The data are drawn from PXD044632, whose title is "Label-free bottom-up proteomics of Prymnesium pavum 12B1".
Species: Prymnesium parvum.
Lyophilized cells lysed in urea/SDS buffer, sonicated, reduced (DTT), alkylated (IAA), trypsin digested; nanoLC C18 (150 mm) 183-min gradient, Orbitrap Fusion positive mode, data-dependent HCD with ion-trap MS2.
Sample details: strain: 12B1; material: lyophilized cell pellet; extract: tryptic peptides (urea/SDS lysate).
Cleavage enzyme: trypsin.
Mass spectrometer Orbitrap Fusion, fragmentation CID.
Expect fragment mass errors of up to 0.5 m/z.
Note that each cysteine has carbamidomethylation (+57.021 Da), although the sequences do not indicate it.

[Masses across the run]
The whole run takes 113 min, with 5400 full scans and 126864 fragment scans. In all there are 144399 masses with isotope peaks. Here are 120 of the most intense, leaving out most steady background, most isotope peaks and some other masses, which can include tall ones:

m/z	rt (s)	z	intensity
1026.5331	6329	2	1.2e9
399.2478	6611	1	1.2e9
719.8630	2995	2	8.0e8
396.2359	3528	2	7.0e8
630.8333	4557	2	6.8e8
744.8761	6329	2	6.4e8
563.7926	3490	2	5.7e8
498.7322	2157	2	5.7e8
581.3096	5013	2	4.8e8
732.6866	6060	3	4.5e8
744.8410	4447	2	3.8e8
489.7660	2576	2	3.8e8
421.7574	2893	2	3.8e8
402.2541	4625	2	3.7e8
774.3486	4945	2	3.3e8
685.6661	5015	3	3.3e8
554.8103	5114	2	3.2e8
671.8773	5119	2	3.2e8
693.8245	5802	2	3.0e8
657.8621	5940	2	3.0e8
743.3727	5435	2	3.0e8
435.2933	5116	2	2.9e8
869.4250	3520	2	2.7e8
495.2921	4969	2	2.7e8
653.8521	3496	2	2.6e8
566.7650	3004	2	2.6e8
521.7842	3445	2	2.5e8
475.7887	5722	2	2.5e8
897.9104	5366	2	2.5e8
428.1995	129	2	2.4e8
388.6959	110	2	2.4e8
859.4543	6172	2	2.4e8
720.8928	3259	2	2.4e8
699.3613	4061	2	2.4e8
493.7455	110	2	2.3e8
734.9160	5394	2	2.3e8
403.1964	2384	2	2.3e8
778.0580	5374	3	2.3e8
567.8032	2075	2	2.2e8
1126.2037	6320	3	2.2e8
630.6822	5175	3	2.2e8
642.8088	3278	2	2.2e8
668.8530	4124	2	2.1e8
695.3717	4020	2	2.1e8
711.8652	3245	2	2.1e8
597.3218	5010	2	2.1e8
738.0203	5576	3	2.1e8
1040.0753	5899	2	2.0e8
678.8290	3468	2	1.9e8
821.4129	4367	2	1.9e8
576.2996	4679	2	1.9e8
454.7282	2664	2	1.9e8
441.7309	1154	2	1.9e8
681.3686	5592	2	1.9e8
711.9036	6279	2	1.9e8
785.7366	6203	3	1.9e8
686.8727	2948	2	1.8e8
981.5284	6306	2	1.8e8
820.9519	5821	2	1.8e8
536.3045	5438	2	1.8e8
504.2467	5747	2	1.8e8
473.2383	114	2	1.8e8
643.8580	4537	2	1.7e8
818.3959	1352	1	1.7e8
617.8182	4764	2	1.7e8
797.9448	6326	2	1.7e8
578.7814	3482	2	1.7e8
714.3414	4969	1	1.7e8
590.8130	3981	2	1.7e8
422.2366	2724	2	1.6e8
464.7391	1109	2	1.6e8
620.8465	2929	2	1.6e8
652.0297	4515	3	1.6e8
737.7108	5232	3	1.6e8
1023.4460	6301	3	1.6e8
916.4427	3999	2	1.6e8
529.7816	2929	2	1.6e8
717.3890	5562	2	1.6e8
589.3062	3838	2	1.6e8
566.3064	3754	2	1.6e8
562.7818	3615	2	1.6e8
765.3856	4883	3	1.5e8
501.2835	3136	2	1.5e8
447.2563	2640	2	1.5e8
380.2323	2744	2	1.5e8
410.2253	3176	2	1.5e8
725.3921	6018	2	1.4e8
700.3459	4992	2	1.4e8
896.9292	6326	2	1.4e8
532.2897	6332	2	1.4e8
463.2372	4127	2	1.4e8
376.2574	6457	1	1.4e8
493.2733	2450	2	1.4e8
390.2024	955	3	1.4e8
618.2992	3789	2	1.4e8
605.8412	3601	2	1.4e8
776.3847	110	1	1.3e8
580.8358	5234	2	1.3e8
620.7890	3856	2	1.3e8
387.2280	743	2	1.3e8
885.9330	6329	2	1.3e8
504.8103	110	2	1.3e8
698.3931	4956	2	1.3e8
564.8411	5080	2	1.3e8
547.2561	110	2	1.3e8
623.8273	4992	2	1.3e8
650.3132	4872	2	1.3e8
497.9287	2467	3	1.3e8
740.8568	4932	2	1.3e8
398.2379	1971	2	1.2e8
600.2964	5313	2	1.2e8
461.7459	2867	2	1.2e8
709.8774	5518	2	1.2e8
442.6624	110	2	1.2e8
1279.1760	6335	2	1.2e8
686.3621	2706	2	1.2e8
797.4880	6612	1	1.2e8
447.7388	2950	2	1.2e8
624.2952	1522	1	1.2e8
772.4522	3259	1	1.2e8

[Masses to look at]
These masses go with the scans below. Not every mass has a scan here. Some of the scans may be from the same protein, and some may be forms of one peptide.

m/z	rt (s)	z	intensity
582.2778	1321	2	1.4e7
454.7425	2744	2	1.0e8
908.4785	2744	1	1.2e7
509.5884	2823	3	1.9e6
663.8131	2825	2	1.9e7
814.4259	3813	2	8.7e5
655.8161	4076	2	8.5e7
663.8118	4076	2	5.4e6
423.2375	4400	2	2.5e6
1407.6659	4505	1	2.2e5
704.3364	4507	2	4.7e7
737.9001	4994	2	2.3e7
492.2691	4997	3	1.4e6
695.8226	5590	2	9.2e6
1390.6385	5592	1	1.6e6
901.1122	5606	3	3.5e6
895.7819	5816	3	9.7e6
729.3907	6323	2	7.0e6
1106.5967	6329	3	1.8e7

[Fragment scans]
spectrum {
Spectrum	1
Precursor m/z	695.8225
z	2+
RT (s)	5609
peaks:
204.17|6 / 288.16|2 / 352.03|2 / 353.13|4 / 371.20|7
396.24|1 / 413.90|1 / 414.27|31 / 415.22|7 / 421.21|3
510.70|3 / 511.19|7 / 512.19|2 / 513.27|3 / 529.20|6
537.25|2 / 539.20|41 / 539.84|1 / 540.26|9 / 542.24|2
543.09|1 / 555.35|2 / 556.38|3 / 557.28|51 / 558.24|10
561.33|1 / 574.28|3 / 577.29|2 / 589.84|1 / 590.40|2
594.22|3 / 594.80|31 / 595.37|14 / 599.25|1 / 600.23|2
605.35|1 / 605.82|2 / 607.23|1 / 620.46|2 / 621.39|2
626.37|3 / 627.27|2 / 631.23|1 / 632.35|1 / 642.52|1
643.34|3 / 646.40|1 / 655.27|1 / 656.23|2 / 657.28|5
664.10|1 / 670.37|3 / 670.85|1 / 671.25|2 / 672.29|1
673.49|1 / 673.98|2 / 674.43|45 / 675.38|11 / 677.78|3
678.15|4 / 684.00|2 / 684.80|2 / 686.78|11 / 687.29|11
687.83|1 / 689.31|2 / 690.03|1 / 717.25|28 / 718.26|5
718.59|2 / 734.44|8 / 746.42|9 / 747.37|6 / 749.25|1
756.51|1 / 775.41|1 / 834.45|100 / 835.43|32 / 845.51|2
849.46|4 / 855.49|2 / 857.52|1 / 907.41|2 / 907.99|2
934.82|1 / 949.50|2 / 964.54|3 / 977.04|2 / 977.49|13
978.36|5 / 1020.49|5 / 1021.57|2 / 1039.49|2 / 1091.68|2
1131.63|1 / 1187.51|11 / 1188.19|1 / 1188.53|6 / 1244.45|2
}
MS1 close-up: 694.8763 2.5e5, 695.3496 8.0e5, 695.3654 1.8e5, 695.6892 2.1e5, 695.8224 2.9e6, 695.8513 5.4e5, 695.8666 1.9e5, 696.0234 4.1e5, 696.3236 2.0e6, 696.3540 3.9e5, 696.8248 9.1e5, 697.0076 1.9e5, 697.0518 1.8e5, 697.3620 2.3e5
First choice: (-17.03)-QTGTWCPYPIGK 99%
From: Uncharacterized protein (AB1Y20_015490, A0AB34K346)
Matched peaks: 834.45 = y7; 557.28 = b5; 674.43 = y6; 539.20 = b5-H2O; 835.43 = y7 13C; 414.27 = y4; 717.25 = b6; 977.49 = b8; 675.38 = y6 13C; 1187.51 = b10; 686.78 = p-H2O(2+); 558.24 = b5 13C; 371.20 = b4; 415.22 = y4 13C; 204.17 = y2; 529.20 = a5; 718.26 = b6 13C; 1020.49 = y8; 978.36 = b8 13C; 353.13 = b4-H2O; 510.70 = y8(2+); 949.50 = a8; 1021.57 = y8 13C

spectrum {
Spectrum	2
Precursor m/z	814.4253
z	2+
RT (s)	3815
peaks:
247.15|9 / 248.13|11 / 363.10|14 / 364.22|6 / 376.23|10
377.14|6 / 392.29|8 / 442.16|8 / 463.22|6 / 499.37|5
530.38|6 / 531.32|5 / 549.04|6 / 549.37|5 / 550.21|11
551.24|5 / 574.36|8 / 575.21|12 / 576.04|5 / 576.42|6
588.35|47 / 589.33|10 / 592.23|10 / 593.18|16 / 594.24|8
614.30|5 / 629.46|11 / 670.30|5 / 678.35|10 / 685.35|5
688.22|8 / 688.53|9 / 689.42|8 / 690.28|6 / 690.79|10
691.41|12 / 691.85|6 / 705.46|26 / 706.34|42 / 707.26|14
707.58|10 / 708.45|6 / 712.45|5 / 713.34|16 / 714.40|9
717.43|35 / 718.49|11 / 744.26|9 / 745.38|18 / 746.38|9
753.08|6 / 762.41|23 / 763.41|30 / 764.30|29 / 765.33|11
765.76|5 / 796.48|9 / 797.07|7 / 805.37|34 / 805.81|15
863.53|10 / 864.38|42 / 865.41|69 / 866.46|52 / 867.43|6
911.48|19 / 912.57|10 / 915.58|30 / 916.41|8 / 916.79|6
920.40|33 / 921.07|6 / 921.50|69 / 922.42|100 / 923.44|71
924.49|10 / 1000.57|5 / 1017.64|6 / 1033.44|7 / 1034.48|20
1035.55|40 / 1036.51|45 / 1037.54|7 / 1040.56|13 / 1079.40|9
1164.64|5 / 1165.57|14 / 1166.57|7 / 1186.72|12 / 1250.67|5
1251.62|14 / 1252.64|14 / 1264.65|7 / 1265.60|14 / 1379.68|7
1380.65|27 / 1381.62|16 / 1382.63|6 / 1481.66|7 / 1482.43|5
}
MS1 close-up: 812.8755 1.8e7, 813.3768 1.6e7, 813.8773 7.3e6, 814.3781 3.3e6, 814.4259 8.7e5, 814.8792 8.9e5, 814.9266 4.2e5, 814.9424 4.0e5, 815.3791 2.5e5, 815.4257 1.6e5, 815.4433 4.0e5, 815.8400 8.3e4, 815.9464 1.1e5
First choice: AEIQGDVVVEPVSGTK 99%
From: Uncharacterized protein (AB1Y20_015490, A0AB34K346)
Matched peaks: 588.35 = y6; 717.43 = y7; 805.37 = p-H2O(2+); 915.58 = y9; 1380.65 = b14; 911.48 = b9; 713.34 = b7; 1381.62 = b14 13C; 1040.56 = b10; 1186.72 = y12; 718.49 = y7 13C; 248.13 = y2; 589.33 = y6 13C; 912.57 = b9 13C; 714.40 = b7 13C; 916.41 = y9 13C; 442.16 = b4; 392.29 = y4; 1481.66 = b15; 614.30 = b6; 685.35 = a7

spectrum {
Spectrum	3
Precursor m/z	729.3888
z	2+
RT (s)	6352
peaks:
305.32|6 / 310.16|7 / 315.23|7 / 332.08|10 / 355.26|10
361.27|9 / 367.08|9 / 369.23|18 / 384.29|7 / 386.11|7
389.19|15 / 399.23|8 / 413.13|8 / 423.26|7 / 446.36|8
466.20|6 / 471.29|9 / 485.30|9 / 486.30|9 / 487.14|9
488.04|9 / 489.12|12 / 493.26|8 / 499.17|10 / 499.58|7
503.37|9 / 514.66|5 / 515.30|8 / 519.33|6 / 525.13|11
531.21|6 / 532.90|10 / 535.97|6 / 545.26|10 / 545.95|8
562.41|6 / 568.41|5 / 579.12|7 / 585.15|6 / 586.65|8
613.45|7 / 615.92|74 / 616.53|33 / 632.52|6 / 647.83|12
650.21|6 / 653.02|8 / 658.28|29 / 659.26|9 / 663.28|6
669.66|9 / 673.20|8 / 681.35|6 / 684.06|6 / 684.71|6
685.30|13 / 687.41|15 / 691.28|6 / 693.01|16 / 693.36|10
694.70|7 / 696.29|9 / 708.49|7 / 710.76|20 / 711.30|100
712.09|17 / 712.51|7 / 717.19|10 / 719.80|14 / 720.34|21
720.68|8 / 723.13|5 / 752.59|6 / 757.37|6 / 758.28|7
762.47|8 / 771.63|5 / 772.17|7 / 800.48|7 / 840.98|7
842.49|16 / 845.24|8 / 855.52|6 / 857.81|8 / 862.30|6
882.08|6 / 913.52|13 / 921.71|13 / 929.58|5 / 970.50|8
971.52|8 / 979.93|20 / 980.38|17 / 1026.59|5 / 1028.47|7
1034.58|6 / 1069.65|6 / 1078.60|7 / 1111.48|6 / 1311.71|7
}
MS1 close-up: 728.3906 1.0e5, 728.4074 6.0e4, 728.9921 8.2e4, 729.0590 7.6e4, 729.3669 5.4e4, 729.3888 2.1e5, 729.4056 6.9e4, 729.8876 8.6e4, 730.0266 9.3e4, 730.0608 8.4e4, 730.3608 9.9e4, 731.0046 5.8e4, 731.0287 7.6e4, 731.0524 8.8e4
First choice: (-17.03)-QGGYVQALINVNAK 99%
From: Uncharacterized protein (AB1Y20_015490, A0AB34K346)
Matched peaks: 615.92 = b6; 658.28 = y6; 720.34 = p-H2O(2+); 842.49 = y8; 687.41 = b7; 389.19 = b4; 913.52 = b9; 332.08 = y3; 545.26 = y5; 471.29 = b5-NH3; 659.26 = y6 13C; 361.27 = a4; 970.50 = y9; 800.48 = b8; 1311.71 = b13; 315.23 = y3-NH3; 1069.65 = y10

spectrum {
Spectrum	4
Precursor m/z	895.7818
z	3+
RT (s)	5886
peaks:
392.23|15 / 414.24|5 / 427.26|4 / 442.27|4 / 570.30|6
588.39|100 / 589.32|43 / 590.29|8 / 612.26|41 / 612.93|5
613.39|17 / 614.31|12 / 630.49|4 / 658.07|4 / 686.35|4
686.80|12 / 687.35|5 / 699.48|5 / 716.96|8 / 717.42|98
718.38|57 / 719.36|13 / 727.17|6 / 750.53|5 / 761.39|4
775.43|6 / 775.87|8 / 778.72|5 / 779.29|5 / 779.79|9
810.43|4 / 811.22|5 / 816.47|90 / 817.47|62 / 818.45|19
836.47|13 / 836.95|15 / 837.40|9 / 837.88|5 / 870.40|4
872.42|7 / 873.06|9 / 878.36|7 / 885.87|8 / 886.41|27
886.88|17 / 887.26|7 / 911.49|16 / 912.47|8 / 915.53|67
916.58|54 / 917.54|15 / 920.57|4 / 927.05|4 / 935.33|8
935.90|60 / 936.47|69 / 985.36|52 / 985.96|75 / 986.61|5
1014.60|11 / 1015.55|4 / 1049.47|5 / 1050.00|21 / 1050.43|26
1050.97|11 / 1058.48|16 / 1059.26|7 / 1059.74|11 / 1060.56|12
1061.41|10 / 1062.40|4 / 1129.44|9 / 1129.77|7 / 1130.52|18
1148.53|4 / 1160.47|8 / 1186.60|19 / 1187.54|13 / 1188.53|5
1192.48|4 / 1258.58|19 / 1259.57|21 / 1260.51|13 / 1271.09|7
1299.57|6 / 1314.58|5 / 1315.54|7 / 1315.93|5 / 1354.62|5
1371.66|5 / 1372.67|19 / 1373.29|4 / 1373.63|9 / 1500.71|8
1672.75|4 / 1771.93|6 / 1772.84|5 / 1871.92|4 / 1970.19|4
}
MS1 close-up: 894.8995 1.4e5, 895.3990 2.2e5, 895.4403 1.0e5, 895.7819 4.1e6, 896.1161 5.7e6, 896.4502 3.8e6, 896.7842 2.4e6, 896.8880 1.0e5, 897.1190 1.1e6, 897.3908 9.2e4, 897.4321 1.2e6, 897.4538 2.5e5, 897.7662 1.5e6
Relative to scan 2, this peptide measures about 1057.49 Da heavier. Recurring here: scan 2's y4, y6, y7, y9 and y12.
First choice: MPPTGQPTTFAEIQGDVVVEPVSGTK 99%
From: Uncharacterized protein (AB1Y20_015490, A0AB34K346)
Matched peaks: 588.39 = y6; 717.42 = y7; 816.47 = y8; 915.53 = y9; 935.90 = b18(2+); 718.38 = y7 13C; 985.36 = b19(2+); 589.32 = y6 13C; 612.26 = b6; 886.41 = b17(2+); 1050.00 = b20(2+); 1186.60 = y12; 1258.58 = b12; 1130.52 = y22(2+); 911.49 = b9; 1058.48 = b10; 392.23 = y4; 1187.54 = y12 13C; 836.47 = b16(2+); 686.80 = b13(2+); 1014.60 = y10; 912.47 = b9 13C; 1129.77 = y11; 570.30 = y6-H2O; 1371.66 = b13; 1314.58 = y13; 699.48 = y7-H2O; 750.53 = b14(2+); 1354.62 = b13-NH3; 1015.55 = y10 13C; 810.43 = b8; 658.07 = y13(2+); 427.26 = b4

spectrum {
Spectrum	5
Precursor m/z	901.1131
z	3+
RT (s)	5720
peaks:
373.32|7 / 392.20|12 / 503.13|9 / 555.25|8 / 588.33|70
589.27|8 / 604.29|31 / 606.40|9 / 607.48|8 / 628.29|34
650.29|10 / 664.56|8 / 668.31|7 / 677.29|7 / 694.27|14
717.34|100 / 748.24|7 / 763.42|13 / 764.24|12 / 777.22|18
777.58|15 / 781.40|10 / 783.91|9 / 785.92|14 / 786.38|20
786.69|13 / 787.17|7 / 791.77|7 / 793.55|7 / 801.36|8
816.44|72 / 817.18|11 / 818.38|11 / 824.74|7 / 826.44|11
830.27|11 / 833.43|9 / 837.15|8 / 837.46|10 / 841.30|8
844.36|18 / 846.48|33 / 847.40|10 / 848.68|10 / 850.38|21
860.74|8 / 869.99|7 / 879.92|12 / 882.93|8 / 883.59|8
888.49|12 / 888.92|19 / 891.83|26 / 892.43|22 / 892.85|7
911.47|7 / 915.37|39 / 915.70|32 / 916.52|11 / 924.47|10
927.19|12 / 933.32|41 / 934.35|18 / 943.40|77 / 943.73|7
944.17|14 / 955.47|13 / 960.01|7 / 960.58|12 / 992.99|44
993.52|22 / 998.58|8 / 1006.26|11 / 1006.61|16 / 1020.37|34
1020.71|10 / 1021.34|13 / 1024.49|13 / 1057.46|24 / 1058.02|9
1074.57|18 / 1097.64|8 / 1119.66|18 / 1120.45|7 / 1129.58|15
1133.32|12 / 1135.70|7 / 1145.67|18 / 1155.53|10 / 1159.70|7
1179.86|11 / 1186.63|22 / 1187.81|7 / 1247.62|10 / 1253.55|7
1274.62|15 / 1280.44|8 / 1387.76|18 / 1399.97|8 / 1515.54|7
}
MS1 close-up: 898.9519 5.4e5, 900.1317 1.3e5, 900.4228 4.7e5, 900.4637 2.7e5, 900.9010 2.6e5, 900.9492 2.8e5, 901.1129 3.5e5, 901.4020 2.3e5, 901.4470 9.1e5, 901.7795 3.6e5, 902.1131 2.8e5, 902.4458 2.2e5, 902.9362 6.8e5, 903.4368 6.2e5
Compared with scan 4, this peptide measures about 15.99 Da heavier. Shared peaks include that scan's y4, y6, y7, y8, y9, y11 and y12. Shifted by that mass: that scan's b6 to 628.29, b8 to 826.44, b10 to 1074.57, b12 to 1274.62, b13 to 1387.76.
First choice: M(+15.99)PPTGQPTTFAEIQGDVVVEPVSGTK 99%
From: Uncharacterized protein (AB1Y20_015490, A0AB34K346)
Matched peaks: 717.34 = y7; 943.40 = b18(2+); 816.44 = y8; 588.33 = y6; 992.99 = b19(2+); 915.37 = y9; 628.29 = b6; 1057.46 = b20(2+) or b10-NH3; 1186.63 = y12; 844.36 = b16(2+); 1145.67 = b11; 1074.57 = b10; 1387.76 = b13; 1129.58 = y11; 1274.62 = b12; 694.27 = b13(2+); 392.20 = y4; 826.44 = b8; 1155.53 = b22(2+); 589.27 = y6 13C; 1187.81 = y12 13C

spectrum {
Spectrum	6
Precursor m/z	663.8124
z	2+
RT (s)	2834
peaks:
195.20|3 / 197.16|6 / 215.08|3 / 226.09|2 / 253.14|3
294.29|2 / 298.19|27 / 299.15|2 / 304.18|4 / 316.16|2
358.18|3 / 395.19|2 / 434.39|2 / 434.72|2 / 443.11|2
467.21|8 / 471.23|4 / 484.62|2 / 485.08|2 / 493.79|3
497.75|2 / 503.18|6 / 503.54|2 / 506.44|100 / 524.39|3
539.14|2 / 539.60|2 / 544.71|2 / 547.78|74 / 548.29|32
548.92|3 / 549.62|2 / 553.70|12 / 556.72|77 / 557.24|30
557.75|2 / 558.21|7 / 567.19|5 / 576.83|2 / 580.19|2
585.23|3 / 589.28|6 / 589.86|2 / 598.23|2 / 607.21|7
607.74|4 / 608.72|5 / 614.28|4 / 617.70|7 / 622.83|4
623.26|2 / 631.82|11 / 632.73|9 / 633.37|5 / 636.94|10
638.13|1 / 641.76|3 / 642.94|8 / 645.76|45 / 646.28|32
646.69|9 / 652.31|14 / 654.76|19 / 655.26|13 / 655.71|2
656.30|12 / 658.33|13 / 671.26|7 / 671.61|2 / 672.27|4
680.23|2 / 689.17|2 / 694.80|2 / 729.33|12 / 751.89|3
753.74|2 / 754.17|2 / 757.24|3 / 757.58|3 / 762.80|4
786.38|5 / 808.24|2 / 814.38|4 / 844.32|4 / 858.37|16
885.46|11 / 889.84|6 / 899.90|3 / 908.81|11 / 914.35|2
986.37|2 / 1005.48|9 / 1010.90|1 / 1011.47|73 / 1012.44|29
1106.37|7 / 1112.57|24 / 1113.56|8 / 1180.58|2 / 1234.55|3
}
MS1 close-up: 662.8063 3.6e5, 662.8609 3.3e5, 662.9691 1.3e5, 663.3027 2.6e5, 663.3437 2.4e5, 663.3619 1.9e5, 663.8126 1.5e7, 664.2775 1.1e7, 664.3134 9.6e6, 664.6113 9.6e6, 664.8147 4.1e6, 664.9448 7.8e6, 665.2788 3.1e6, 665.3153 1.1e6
First choice: ITTPQDM(+15.99)ETFK 99%
From: Uncharacterized protein (AB1Y20_015490, A0AB34K346)
Matched peaks: 506.44 = y8(2+); 556.72 = y9(2+); 547.78 = y9-H2O(2+); 1011.47 = y8; 1012.44 = y8 13C; 298.19 = b3-H2O; 1112.57 = y9; 654.76 = p-H2O(2+); 1005.48 = a9; 1113.56 = y9 13C; 671.26 = y5; 197.16 = b2-H2O; 215.08 = b2; 1180.58 = b10; 294.29 = y2

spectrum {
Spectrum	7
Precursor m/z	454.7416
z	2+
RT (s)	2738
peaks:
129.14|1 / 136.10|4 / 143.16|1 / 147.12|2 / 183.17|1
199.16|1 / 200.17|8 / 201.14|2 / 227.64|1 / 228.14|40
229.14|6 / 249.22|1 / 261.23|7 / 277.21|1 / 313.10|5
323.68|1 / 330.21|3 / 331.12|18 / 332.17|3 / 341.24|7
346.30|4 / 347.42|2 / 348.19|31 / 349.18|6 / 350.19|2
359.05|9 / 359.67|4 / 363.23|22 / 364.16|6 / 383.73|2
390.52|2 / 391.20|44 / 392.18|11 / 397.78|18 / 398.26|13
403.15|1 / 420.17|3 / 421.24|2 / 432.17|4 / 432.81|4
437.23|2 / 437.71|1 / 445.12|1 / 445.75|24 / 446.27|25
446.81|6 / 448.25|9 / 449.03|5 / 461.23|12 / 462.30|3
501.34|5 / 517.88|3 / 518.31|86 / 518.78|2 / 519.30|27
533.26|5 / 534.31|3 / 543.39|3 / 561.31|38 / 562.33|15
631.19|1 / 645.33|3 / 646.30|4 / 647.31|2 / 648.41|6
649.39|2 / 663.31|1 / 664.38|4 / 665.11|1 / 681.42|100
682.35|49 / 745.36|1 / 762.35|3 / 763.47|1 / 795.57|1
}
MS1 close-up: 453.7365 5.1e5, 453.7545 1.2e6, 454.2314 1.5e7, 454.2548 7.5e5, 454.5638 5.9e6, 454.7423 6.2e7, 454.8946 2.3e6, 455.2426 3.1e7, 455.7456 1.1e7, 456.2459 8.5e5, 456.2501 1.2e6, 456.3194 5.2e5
First choice: GGIYGLSNK 99%
From: Uncharacterized protein (AB1Y20_015490, A0AB34K346)
Matched peaks: 681.42 = y6; 518.31 = y5; 682.35 = y6 13C; 391.20 = b4; 228.14 = b3; 561.31 = b6; 348.19 = y3; 445.75 = p-H2O(2+); 363.23 = a4; 397.78 = y7(2+); 331.12 = y3-NH3; 562.33 = b6 13C; 461.23 = y4; 392.18 = b4 13C; 448.25 = b5; 200.17 = a3; 261.23 = y2; 341.24 = y6(2+); 648.41 = b7; 501.34 = y5-NH3; 136.10 = Y immonium; 664.38 = y6-NH3; 543.39 = b6-H2O; 462.30 = y4 13C; 330.21 = y3-H2O; 762.35 = b8; 147.12 = y1; 649.39 = b7 13C; 763.47 = b8 13C

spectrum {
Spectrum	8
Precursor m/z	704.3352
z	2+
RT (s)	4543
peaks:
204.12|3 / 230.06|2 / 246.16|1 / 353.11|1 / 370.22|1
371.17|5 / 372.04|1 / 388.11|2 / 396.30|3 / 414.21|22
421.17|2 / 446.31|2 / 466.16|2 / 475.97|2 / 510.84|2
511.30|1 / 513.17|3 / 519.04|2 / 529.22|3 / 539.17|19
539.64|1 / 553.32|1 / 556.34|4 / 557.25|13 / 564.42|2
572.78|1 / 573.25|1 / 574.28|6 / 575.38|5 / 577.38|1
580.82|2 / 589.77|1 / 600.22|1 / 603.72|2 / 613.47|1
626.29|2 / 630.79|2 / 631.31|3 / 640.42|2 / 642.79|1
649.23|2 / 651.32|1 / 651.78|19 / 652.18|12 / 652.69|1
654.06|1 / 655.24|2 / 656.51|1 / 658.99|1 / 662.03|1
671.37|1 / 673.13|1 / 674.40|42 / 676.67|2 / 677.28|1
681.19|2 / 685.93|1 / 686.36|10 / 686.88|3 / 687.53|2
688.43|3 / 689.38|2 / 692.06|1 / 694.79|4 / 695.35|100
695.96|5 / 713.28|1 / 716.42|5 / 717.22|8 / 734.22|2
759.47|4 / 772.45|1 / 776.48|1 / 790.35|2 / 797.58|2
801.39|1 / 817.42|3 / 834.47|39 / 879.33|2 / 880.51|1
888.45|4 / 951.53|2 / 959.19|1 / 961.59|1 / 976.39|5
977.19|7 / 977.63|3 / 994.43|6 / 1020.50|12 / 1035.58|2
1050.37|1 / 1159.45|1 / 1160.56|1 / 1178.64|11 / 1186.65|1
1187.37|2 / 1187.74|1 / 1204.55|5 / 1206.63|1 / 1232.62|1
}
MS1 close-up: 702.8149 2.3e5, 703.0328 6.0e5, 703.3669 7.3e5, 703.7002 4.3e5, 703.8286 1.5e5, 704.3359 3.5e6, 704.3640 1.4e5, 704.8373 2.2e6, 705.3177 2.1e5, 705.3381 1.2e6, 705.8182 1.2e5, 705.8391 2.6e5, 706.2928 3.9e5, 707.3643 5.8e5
Against scan 1, the neutral mass is about 17.03 Da heavier. The peaks in common include that scan's y2, y4, y6, y7 and y8. Shifted by that mass: scan 1's b5 to 574.28, b8 to 994.43, b10 to 1204.55.
First choice: QTGTWCPYPIGK 99%
From: Uncharacterized protein (AB1Y20_015490, A0AB34K346)
Matched peaks: 695.35 = p-H2O(2+); 674.40 = y6; 834.47 = y7; 414.21 = y4; 557.25 = b5-NH3; 1020.50 = y8; 1178.64 = y10; 717.22 = b6-NH3; 574.28 = b5; 994.43 = b8; 716.42 = b6-H2O; 371.17 = b4-NH3; 976.39 = b8-H2O; 1204.55 = b10; 556.34 = b5-H2O; 817.42 = y7-NH3; 204.12 = y2; 396.30 = y4-H2O; 640.42 = y11(2+); 230.06 = b2; 372.04 = b4-NH3 13C

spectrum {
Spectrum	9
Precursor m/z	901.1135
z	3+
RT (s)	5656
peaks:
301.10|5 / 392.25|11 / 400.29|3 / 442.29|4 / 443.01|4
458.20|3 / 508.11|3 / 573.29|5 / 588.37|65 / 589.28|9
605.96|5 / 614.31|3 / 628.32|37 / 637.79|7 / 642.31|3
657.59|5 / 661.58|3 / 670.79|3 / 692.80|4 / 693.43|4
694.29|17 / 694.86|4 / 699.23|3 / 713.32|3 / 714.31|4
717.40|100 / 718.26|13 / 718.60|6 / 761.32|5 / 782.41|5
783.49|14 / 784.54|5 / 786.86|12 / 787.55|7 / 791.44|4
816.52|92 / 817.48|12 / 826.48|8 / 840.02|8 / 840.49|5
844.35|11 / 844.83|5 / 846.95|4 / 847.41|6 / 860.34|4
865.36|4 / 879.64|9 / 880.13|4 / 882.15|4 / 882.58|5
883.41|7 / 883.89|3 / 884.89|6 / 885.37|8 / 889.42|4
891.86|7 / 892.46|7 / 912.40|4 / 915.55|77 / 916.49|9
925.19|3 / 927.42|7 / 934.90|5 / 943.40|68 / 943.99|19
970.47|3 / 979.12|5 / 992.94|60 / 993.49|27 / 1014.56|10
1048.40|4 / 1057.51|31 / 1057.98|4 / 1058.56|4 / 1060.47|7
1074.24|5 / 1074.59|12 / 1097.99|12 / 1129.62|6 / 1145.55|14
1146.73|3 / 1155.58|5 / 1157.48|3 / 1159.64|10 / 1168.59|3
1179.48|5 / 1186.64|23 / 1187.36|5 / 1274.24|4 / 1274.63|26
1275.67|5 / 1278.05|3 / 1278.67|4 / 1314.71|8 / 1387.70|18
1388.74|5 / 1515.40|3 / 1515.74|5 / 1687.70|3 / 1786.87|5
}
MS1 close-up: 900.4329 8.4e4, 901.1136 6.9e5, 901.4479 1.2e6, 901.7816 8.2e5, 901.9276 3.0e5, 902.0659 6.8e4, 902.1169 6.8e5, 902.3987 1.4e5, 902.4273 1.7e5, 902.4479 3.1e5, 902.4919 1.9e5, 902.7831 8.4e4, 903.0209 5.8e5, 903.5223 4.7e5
Same precursor as scan 5. Recurring here: scan 5's b22(2+), y4, y6, y7, y8, y9, y11 and y12.
First choice: M(+15.99)PPTGQPTTFAEIQGDVVVEPVSGTK 99%
From: Uncharacterized protein (AB1Y20_015490, A0AB34K346)
Matched peaks: 717.40 = y7; 816.52 = y8; 915.55 = y9; 943.40 = b18(2+); 588.37 = y6; 992.94 = b19(2+); 628.32 = b6; 1057.51 = b20(2+); 1274.63 = b12; 1186.64 = y12; 1387.70 = b13; 694.29 = b13(2+); 1145.55 = b11; 718.26 = y7 13C; 1074.59 = b10; 786.86 = b15(2+); 817.48 = y8 13C; 392.25 = y4; 844.35 = b16(2+); 1014.56 = y10; 589.28 = y6 13C; 916.49 = y9 13C; 1314.71 = y13; 826.48 = b8; 927.42 = b9; 1129.62 = y11; 1388.74 = b13 13C; 1275.67 = b12 13C; 1786.87 = b17; 1515.74 = b14; 1155.58 = b22(2+); 1687.70 = b16

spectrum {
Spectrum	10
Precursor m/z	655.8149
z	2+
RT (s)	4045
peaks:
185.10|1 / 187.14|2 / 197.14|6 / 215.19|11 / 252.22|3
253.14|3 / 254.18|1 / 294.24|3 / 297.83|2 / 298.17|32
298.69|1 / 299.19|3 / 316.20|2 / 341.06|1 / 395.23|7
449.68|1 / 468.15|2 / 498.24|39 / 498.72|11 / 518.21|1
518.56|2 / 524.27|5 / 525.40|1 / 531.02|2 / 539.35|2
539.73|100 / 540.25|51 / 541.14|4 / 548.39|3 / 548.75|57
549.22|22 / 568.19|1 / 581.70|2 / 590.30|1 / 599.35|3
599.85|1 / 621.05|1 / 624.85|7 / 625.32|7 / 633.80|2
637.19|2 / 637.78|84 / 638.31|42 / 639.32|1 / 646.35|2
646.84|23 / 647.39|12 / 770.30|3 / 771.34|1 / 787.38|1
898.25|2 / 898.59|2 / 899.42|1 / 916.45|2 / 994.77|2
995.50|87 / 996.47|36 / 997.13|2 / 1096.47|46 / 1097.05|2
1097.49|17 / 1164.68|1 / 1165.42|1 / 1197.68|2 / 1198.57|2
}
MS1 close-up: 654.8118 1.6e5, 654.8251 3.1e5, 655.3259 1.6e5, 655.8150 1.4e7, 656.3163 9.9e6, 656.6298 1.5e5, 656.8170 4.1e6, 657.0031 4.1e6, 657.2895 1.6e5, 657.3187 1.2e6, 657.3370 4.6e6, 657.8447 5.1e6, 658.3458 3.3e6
Compared with scan 6, the neutral mass is about 16.00 Da lighter. Recurring here: scan 6's b2 and y2. Shifted by that mass, divided by the ion's charge: that scan's y8 to 995.50, y8(2+) to 498.24, y9 to 1096.47, y9(2+) to 548.75.
First choice: ITTPQDMETFK 99%
From: Uncharacterized protein (AB1Y20_015490, A0AB34K346)
Matched peaks: 539.73 = y9-H2O(2+); 995.50 = y8; 548.75 = y9(2+); 1096.47 = y9; 638.31 = b6-H2O or y5-NH3; 498.24 = y8(2+); 996.47 = y8 13C; 298.17 = b3-H2O; 646.84 = p-H2O(2+); 215.19 = b2; 197.14 = b2-H2O; 599.35 = y10(2+); 294.24 = y2; 916.45 = b8; 1197.68 = y10; 316.20 = b3; 1198.57 = y10 13C; 787.38 = b7

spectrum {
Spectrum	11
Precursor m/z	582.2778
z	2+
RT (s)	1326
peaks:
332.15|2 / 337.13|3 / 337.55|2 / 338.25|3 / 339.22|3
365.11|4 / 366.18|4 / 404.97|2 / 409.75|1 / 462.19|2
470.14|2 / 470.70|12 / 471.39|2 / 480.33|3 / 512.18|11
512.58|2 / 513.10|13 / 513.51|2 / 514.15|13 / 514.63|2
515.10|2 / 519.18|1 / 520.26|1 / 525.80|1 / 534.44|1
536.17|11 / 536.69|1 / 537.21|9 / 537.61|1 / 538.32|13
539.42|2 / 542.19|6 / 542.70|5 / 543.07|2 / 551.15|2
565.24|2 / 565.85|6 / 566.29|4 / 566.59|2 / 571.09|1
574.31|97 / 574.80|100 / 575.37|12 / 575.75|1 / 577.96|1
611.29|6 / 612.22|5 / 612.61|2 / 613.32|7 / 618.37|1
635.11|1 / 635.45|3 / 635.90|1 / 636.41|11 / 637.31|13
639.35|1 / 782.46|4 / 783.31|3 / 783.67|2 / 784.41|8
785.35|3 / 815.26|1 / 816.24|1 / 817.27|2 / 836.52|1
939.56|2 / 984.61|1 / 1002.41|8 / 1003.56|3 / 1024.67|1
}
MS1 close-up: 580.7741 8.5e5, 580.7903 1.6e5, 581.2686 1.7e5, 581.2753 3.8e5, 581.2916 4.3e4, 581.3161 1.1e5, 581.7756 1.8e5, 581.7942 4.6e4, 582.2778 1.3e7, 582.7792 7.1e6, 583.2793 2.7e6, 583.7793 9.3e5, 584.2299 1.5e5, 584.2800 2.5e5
First choice: no confident match

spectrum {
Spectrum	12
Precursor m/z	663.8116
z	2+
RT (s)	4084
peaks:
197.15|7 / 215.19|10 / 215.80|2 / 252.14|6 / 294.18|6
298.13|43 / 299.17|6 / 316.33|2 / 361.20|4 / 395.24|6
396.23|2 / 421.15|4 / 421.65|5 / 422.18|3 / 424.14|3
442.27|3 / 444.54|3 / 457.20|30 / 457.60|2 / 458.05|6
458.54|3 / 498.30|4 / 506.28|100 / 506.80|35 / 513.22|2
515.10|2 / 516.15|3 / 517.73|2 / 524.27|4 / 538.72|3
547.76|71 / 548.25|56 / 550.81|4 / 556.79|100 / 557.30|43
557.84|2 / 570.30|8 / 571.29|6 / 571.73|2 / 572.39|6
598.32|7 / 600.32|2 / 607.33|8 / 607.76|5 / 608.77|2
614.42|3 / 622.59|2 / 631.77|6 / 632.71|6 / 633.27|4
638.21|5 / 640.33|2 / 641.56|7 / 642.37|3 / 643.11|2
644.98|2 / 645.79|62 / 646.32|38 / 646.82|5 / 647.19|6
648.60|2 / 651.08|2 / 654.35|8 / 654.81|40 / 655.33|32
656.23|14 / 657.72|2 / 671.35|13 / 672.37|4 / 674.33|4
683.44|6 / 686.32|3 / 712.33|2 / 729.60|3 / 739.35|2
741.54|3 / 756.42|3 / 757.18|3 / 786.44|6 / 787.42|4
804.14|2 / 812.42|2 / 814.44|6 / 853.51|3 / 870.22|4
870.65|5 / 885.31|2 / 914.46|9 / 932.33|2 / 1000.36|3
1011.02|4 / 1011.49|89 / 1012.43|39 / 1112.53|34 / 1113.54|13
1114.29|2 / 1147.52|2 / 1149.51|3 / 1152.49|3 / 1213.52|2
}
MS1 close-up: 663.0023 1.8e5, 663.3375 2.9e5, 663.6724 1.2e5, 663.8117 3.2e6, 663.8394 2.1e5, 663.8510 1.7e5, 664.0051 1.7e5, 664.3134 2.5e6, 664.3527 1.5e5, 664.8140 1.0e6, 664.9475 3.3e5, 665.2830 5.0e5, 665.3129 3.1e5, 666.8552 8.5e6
The same precursor as scan 6, but 21 min later. Shared peaks include that scan's b2, y2, y5, y8, y9 and y9(2+).
First choice: ITTPQDM(+15.99)ETFK 99%
From: Uncharacterized protein (AB1Y20_015490, A0AB34K346)
Matched peaks: 556.79 = y9(2+); 506.28 = y8(2+) or y4-H2O; 1011.49 = y8; 298.13 = b3-H2O; 654.81 = p-H2O(2+); 1012.43 = y8 13C; 1112.53 = y9; 671.35 = y5; 1113.54 = y9 13C; 215.19 = b2; 914.46 = y7; 607.33 = y10(2+); 654.35 = y5-NH3; 197.15 = b2-H2O; 294.18 = y2; 672.37 = y5 13C; 1213.52 = y10; 316.33 = b3

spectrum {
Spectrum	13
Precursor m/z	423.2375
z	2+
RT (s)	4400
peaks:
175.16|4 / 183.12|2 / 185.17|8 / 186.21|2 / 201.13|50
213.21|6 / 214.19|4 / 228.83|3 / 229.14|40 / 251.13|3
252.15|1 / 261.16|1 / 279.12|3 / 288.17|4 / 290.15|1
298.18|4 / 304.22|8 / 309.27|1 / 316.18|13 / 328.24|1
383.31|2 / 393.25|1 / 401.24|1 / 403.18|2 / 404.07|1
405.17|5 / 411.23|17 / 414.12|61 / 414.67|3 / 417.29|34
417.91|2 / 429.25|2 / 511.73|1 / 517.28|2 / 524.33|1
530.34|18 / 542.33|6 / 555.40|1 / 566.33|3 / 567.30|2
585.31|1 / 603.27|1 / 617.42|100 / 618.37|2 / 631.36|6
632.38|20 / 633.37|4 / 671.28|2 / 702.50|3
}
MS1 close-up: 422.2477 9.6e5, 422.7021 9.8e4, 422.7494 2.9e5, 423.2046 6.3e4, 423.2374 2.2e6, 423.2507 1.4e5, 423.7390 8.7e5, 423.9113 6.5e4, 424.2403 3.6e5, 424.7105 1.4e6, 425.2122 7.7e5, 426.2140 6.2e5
First choice: DLSILER 75%
Matched peaks: 617.42 = y5; 414.12 = p-H2O(2+); 201.13 = a2; 229.14 = b2; 417.29 = y3; 530.34 = y4; 411.23 = b4-H2O; 316.18 = b3; 304.22 = y2; 542.33 = b5; 298.18 = b3-H2O; 175.16 = y1; 288.17 = a3; 429.25 = b4; 671.28 = b6; 618.37 = y5 13C

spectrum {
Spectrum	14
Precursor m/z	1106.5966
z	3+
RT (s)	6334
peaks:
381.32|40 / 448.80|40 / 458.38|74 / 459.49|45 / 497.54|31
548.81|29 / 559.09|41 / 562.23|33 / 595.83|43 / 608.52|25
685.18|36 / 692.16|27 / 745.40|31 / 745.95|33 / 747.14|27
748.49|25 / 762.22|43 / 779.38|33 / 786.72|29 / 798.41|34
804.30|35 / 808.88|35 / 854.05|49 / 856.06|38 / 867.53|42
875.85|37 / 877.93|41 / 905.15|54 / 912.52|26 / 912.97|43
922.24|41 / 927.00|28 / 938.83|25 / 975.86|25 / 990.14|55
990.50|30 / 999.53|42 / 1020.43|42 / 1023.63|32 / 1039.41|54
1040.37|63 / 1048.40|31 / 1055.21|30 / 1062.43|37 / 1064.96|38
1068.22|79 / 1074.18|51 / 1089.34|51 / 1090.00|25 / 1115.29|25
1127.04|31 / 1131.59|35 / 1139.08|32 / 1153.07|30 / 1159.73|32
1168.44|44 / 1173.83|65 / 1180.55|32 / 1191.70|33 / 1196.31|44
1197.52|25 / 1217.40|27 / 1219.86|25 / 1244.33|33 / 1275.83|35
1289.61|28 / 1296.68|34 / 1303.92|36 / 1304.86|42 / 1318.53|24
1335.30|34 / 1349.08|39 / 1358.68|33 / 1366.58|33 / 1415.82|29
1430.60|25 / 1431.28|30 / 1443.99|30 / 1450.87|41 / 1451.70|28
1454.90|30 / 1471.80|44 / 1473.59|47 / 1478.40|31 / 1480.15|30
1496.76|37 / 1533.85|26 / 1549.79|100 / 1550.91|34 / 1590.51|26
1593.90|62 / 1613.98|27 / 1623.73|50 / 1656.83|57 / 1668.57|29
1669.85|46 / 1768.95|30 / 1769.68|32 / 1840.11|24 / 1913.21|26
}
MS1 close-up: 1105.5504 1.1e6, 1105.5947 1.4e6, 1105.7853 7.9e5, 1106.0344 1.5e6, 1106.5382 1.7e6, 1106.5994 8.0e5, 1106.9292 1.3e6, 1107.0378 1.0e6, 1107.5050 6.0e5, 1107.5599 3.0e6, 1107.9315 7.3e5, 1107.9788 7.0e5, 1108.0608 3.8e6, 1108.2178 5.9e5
First choice: no reliable match

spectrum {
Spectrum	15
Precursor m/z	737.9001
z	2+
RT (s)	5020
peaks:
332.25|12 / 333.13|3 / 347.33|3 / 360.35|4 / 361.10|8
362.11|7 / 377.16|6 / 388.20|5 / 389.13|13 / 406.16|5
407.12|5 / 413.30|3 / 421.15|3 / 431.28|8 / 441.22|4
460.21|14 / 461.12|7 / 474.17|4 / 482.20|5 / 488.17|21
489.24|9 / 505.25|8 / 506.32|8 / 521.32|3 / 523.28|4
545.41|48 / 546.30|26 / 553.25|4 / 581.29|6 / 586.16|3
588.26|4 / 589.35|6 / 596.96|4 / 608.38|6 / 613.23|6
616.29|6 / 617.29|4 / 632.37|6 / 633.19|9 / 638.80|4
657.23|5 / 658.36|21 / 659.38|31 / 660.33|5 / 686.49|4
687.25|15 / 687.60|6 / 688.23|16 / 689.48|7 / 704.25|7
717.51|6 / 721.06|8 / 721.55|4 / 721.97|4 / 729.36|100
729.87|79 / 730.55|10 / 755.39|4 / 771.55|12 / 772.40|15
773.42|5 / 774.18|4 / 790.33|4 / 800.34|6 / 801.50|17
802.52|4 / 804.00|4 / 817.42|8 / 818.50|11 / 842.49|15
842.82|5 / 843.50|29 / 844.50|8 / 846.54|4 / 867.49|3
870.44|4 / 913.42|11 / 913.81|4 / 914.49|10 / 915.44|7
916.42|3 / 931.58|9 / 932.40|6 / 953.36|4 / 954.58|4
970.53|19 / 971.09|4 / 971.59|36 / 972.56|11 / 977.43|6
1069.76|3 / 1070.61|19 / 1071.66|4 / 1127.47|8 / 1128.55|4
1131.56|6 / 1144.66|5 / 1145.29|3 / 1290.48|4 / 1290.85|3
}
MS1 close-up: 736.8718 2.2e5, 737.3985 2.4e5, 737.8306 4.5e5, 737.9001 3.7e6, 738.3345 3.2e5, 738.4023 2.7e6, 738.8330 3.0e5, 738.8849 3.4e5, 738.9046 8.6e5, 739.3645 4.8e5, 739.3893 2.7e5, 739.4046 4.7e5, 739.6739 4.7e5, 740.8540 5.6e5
Compared with scan 3, this peptide measures about 17.02 Da heavier. Shared peaks include scan 3's y3, y5, y6, y8, y9 and y10. Shifted by that mass: scan 3's b4 to 406.16, b6 to 633.19, b7 to 704.25, b8 to 817.42.
First choice: QGGYVQALINVNAK 99%
From: Uncharacterized protein (AB1Y20_015490, A0AB34K346)
Matched peaks: 729.87 = p-NH3(2+); 545.41 = y5; 488.17 = b5-NH3; 658.36 = y6; 970.53 = y9; 842.49 = y8; 687.25 = b7-NH3; 389.13 = b4-NH3; 771.55 = y7; 332.25 = y3; 913.42 = b9-NH3; 489.24 = b5-NH3 13C; 633.19 = b6; 817.42 = b8; 431.28 = y4; 505.25 = b5; 704.25 = b7; 800.34 = b8-NH3; 616.29 = b6-NH3; 406.16 = b4; 388.20 = b4-H2O; 1069.76 = y10

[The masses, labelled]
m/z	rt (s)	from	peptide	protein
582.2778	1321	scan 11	no label	-
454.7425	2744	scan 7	GGIYGLSNK	Uncharacterized protein (A0AB34K346)
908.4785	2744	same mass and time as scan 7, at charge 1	GGIYGLSNK	Uncharacterized protein (A0AB34K346)
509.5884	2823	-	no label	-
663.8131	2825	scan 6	ITTPQDM(+15.99)ETFK	Uncharacterized protein (A0AB34K346)
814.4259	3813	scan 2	AEIQGDVVVEPVSGTK	Uncharacterized protein (A0AB34K346)
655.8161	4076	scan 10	ITTPQDMETFK	Uncharacterized protein (A0AB34K346)
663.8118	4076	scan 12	ITTPQDM(+15.99)ETFK	Uncharacterized protein (A0AB34K346)
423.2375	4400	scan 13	DLSILER (uncertain)	-
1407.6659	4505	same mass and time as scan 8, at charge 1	QTGTWCPYPIGK	Uncharacterized protein (A0AB34K346)
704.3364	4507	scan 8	QTGTWCPYPIGK	Uncharacterized protein (A0AB34K346)
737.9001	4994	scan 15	QGGYVQALINVNAK	Uncharacterized protein (A0AB34K346)
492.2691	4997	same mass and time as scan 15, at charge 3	QGGYVQALINVNAK	Uncharacterized protein (A0AB34K346)
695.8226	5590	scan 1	(-17.03)-QTGTWCPYPIGK	Uncharacterized protein (A0AB34K346)
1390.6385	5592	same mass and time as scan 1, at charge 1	(-17.03)-QTGTWCPYPIGK	Uncharacterized protein (A0AB34K346)
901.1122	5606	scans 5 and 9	M(+15.99)PPTGQPTTFAEIQGDVVVEPVSGTK	Uncharacterized protein (A0AB34K346)
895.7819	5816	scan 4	MPPTGQPTTFAEIQGDVVVEPVSGTK	Uncharacterized protein (A0AB34K346)
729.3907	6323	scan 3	(-17.03)-QGGYVQALINVNAK	Uncharacterized protein (A0AB34K346)
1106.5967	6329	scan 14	no label	-

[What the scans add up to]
- Scans 1, 2, 3, 4, 5, 6, 7, 8, 9, 10, 12 and 15: 6 peptides of Uncharacterized protein (AB1Y20_015490, A0AB34K346). These scans cover residues 79-113, 121-132, 138-148 and 152-165 of its 188 residues.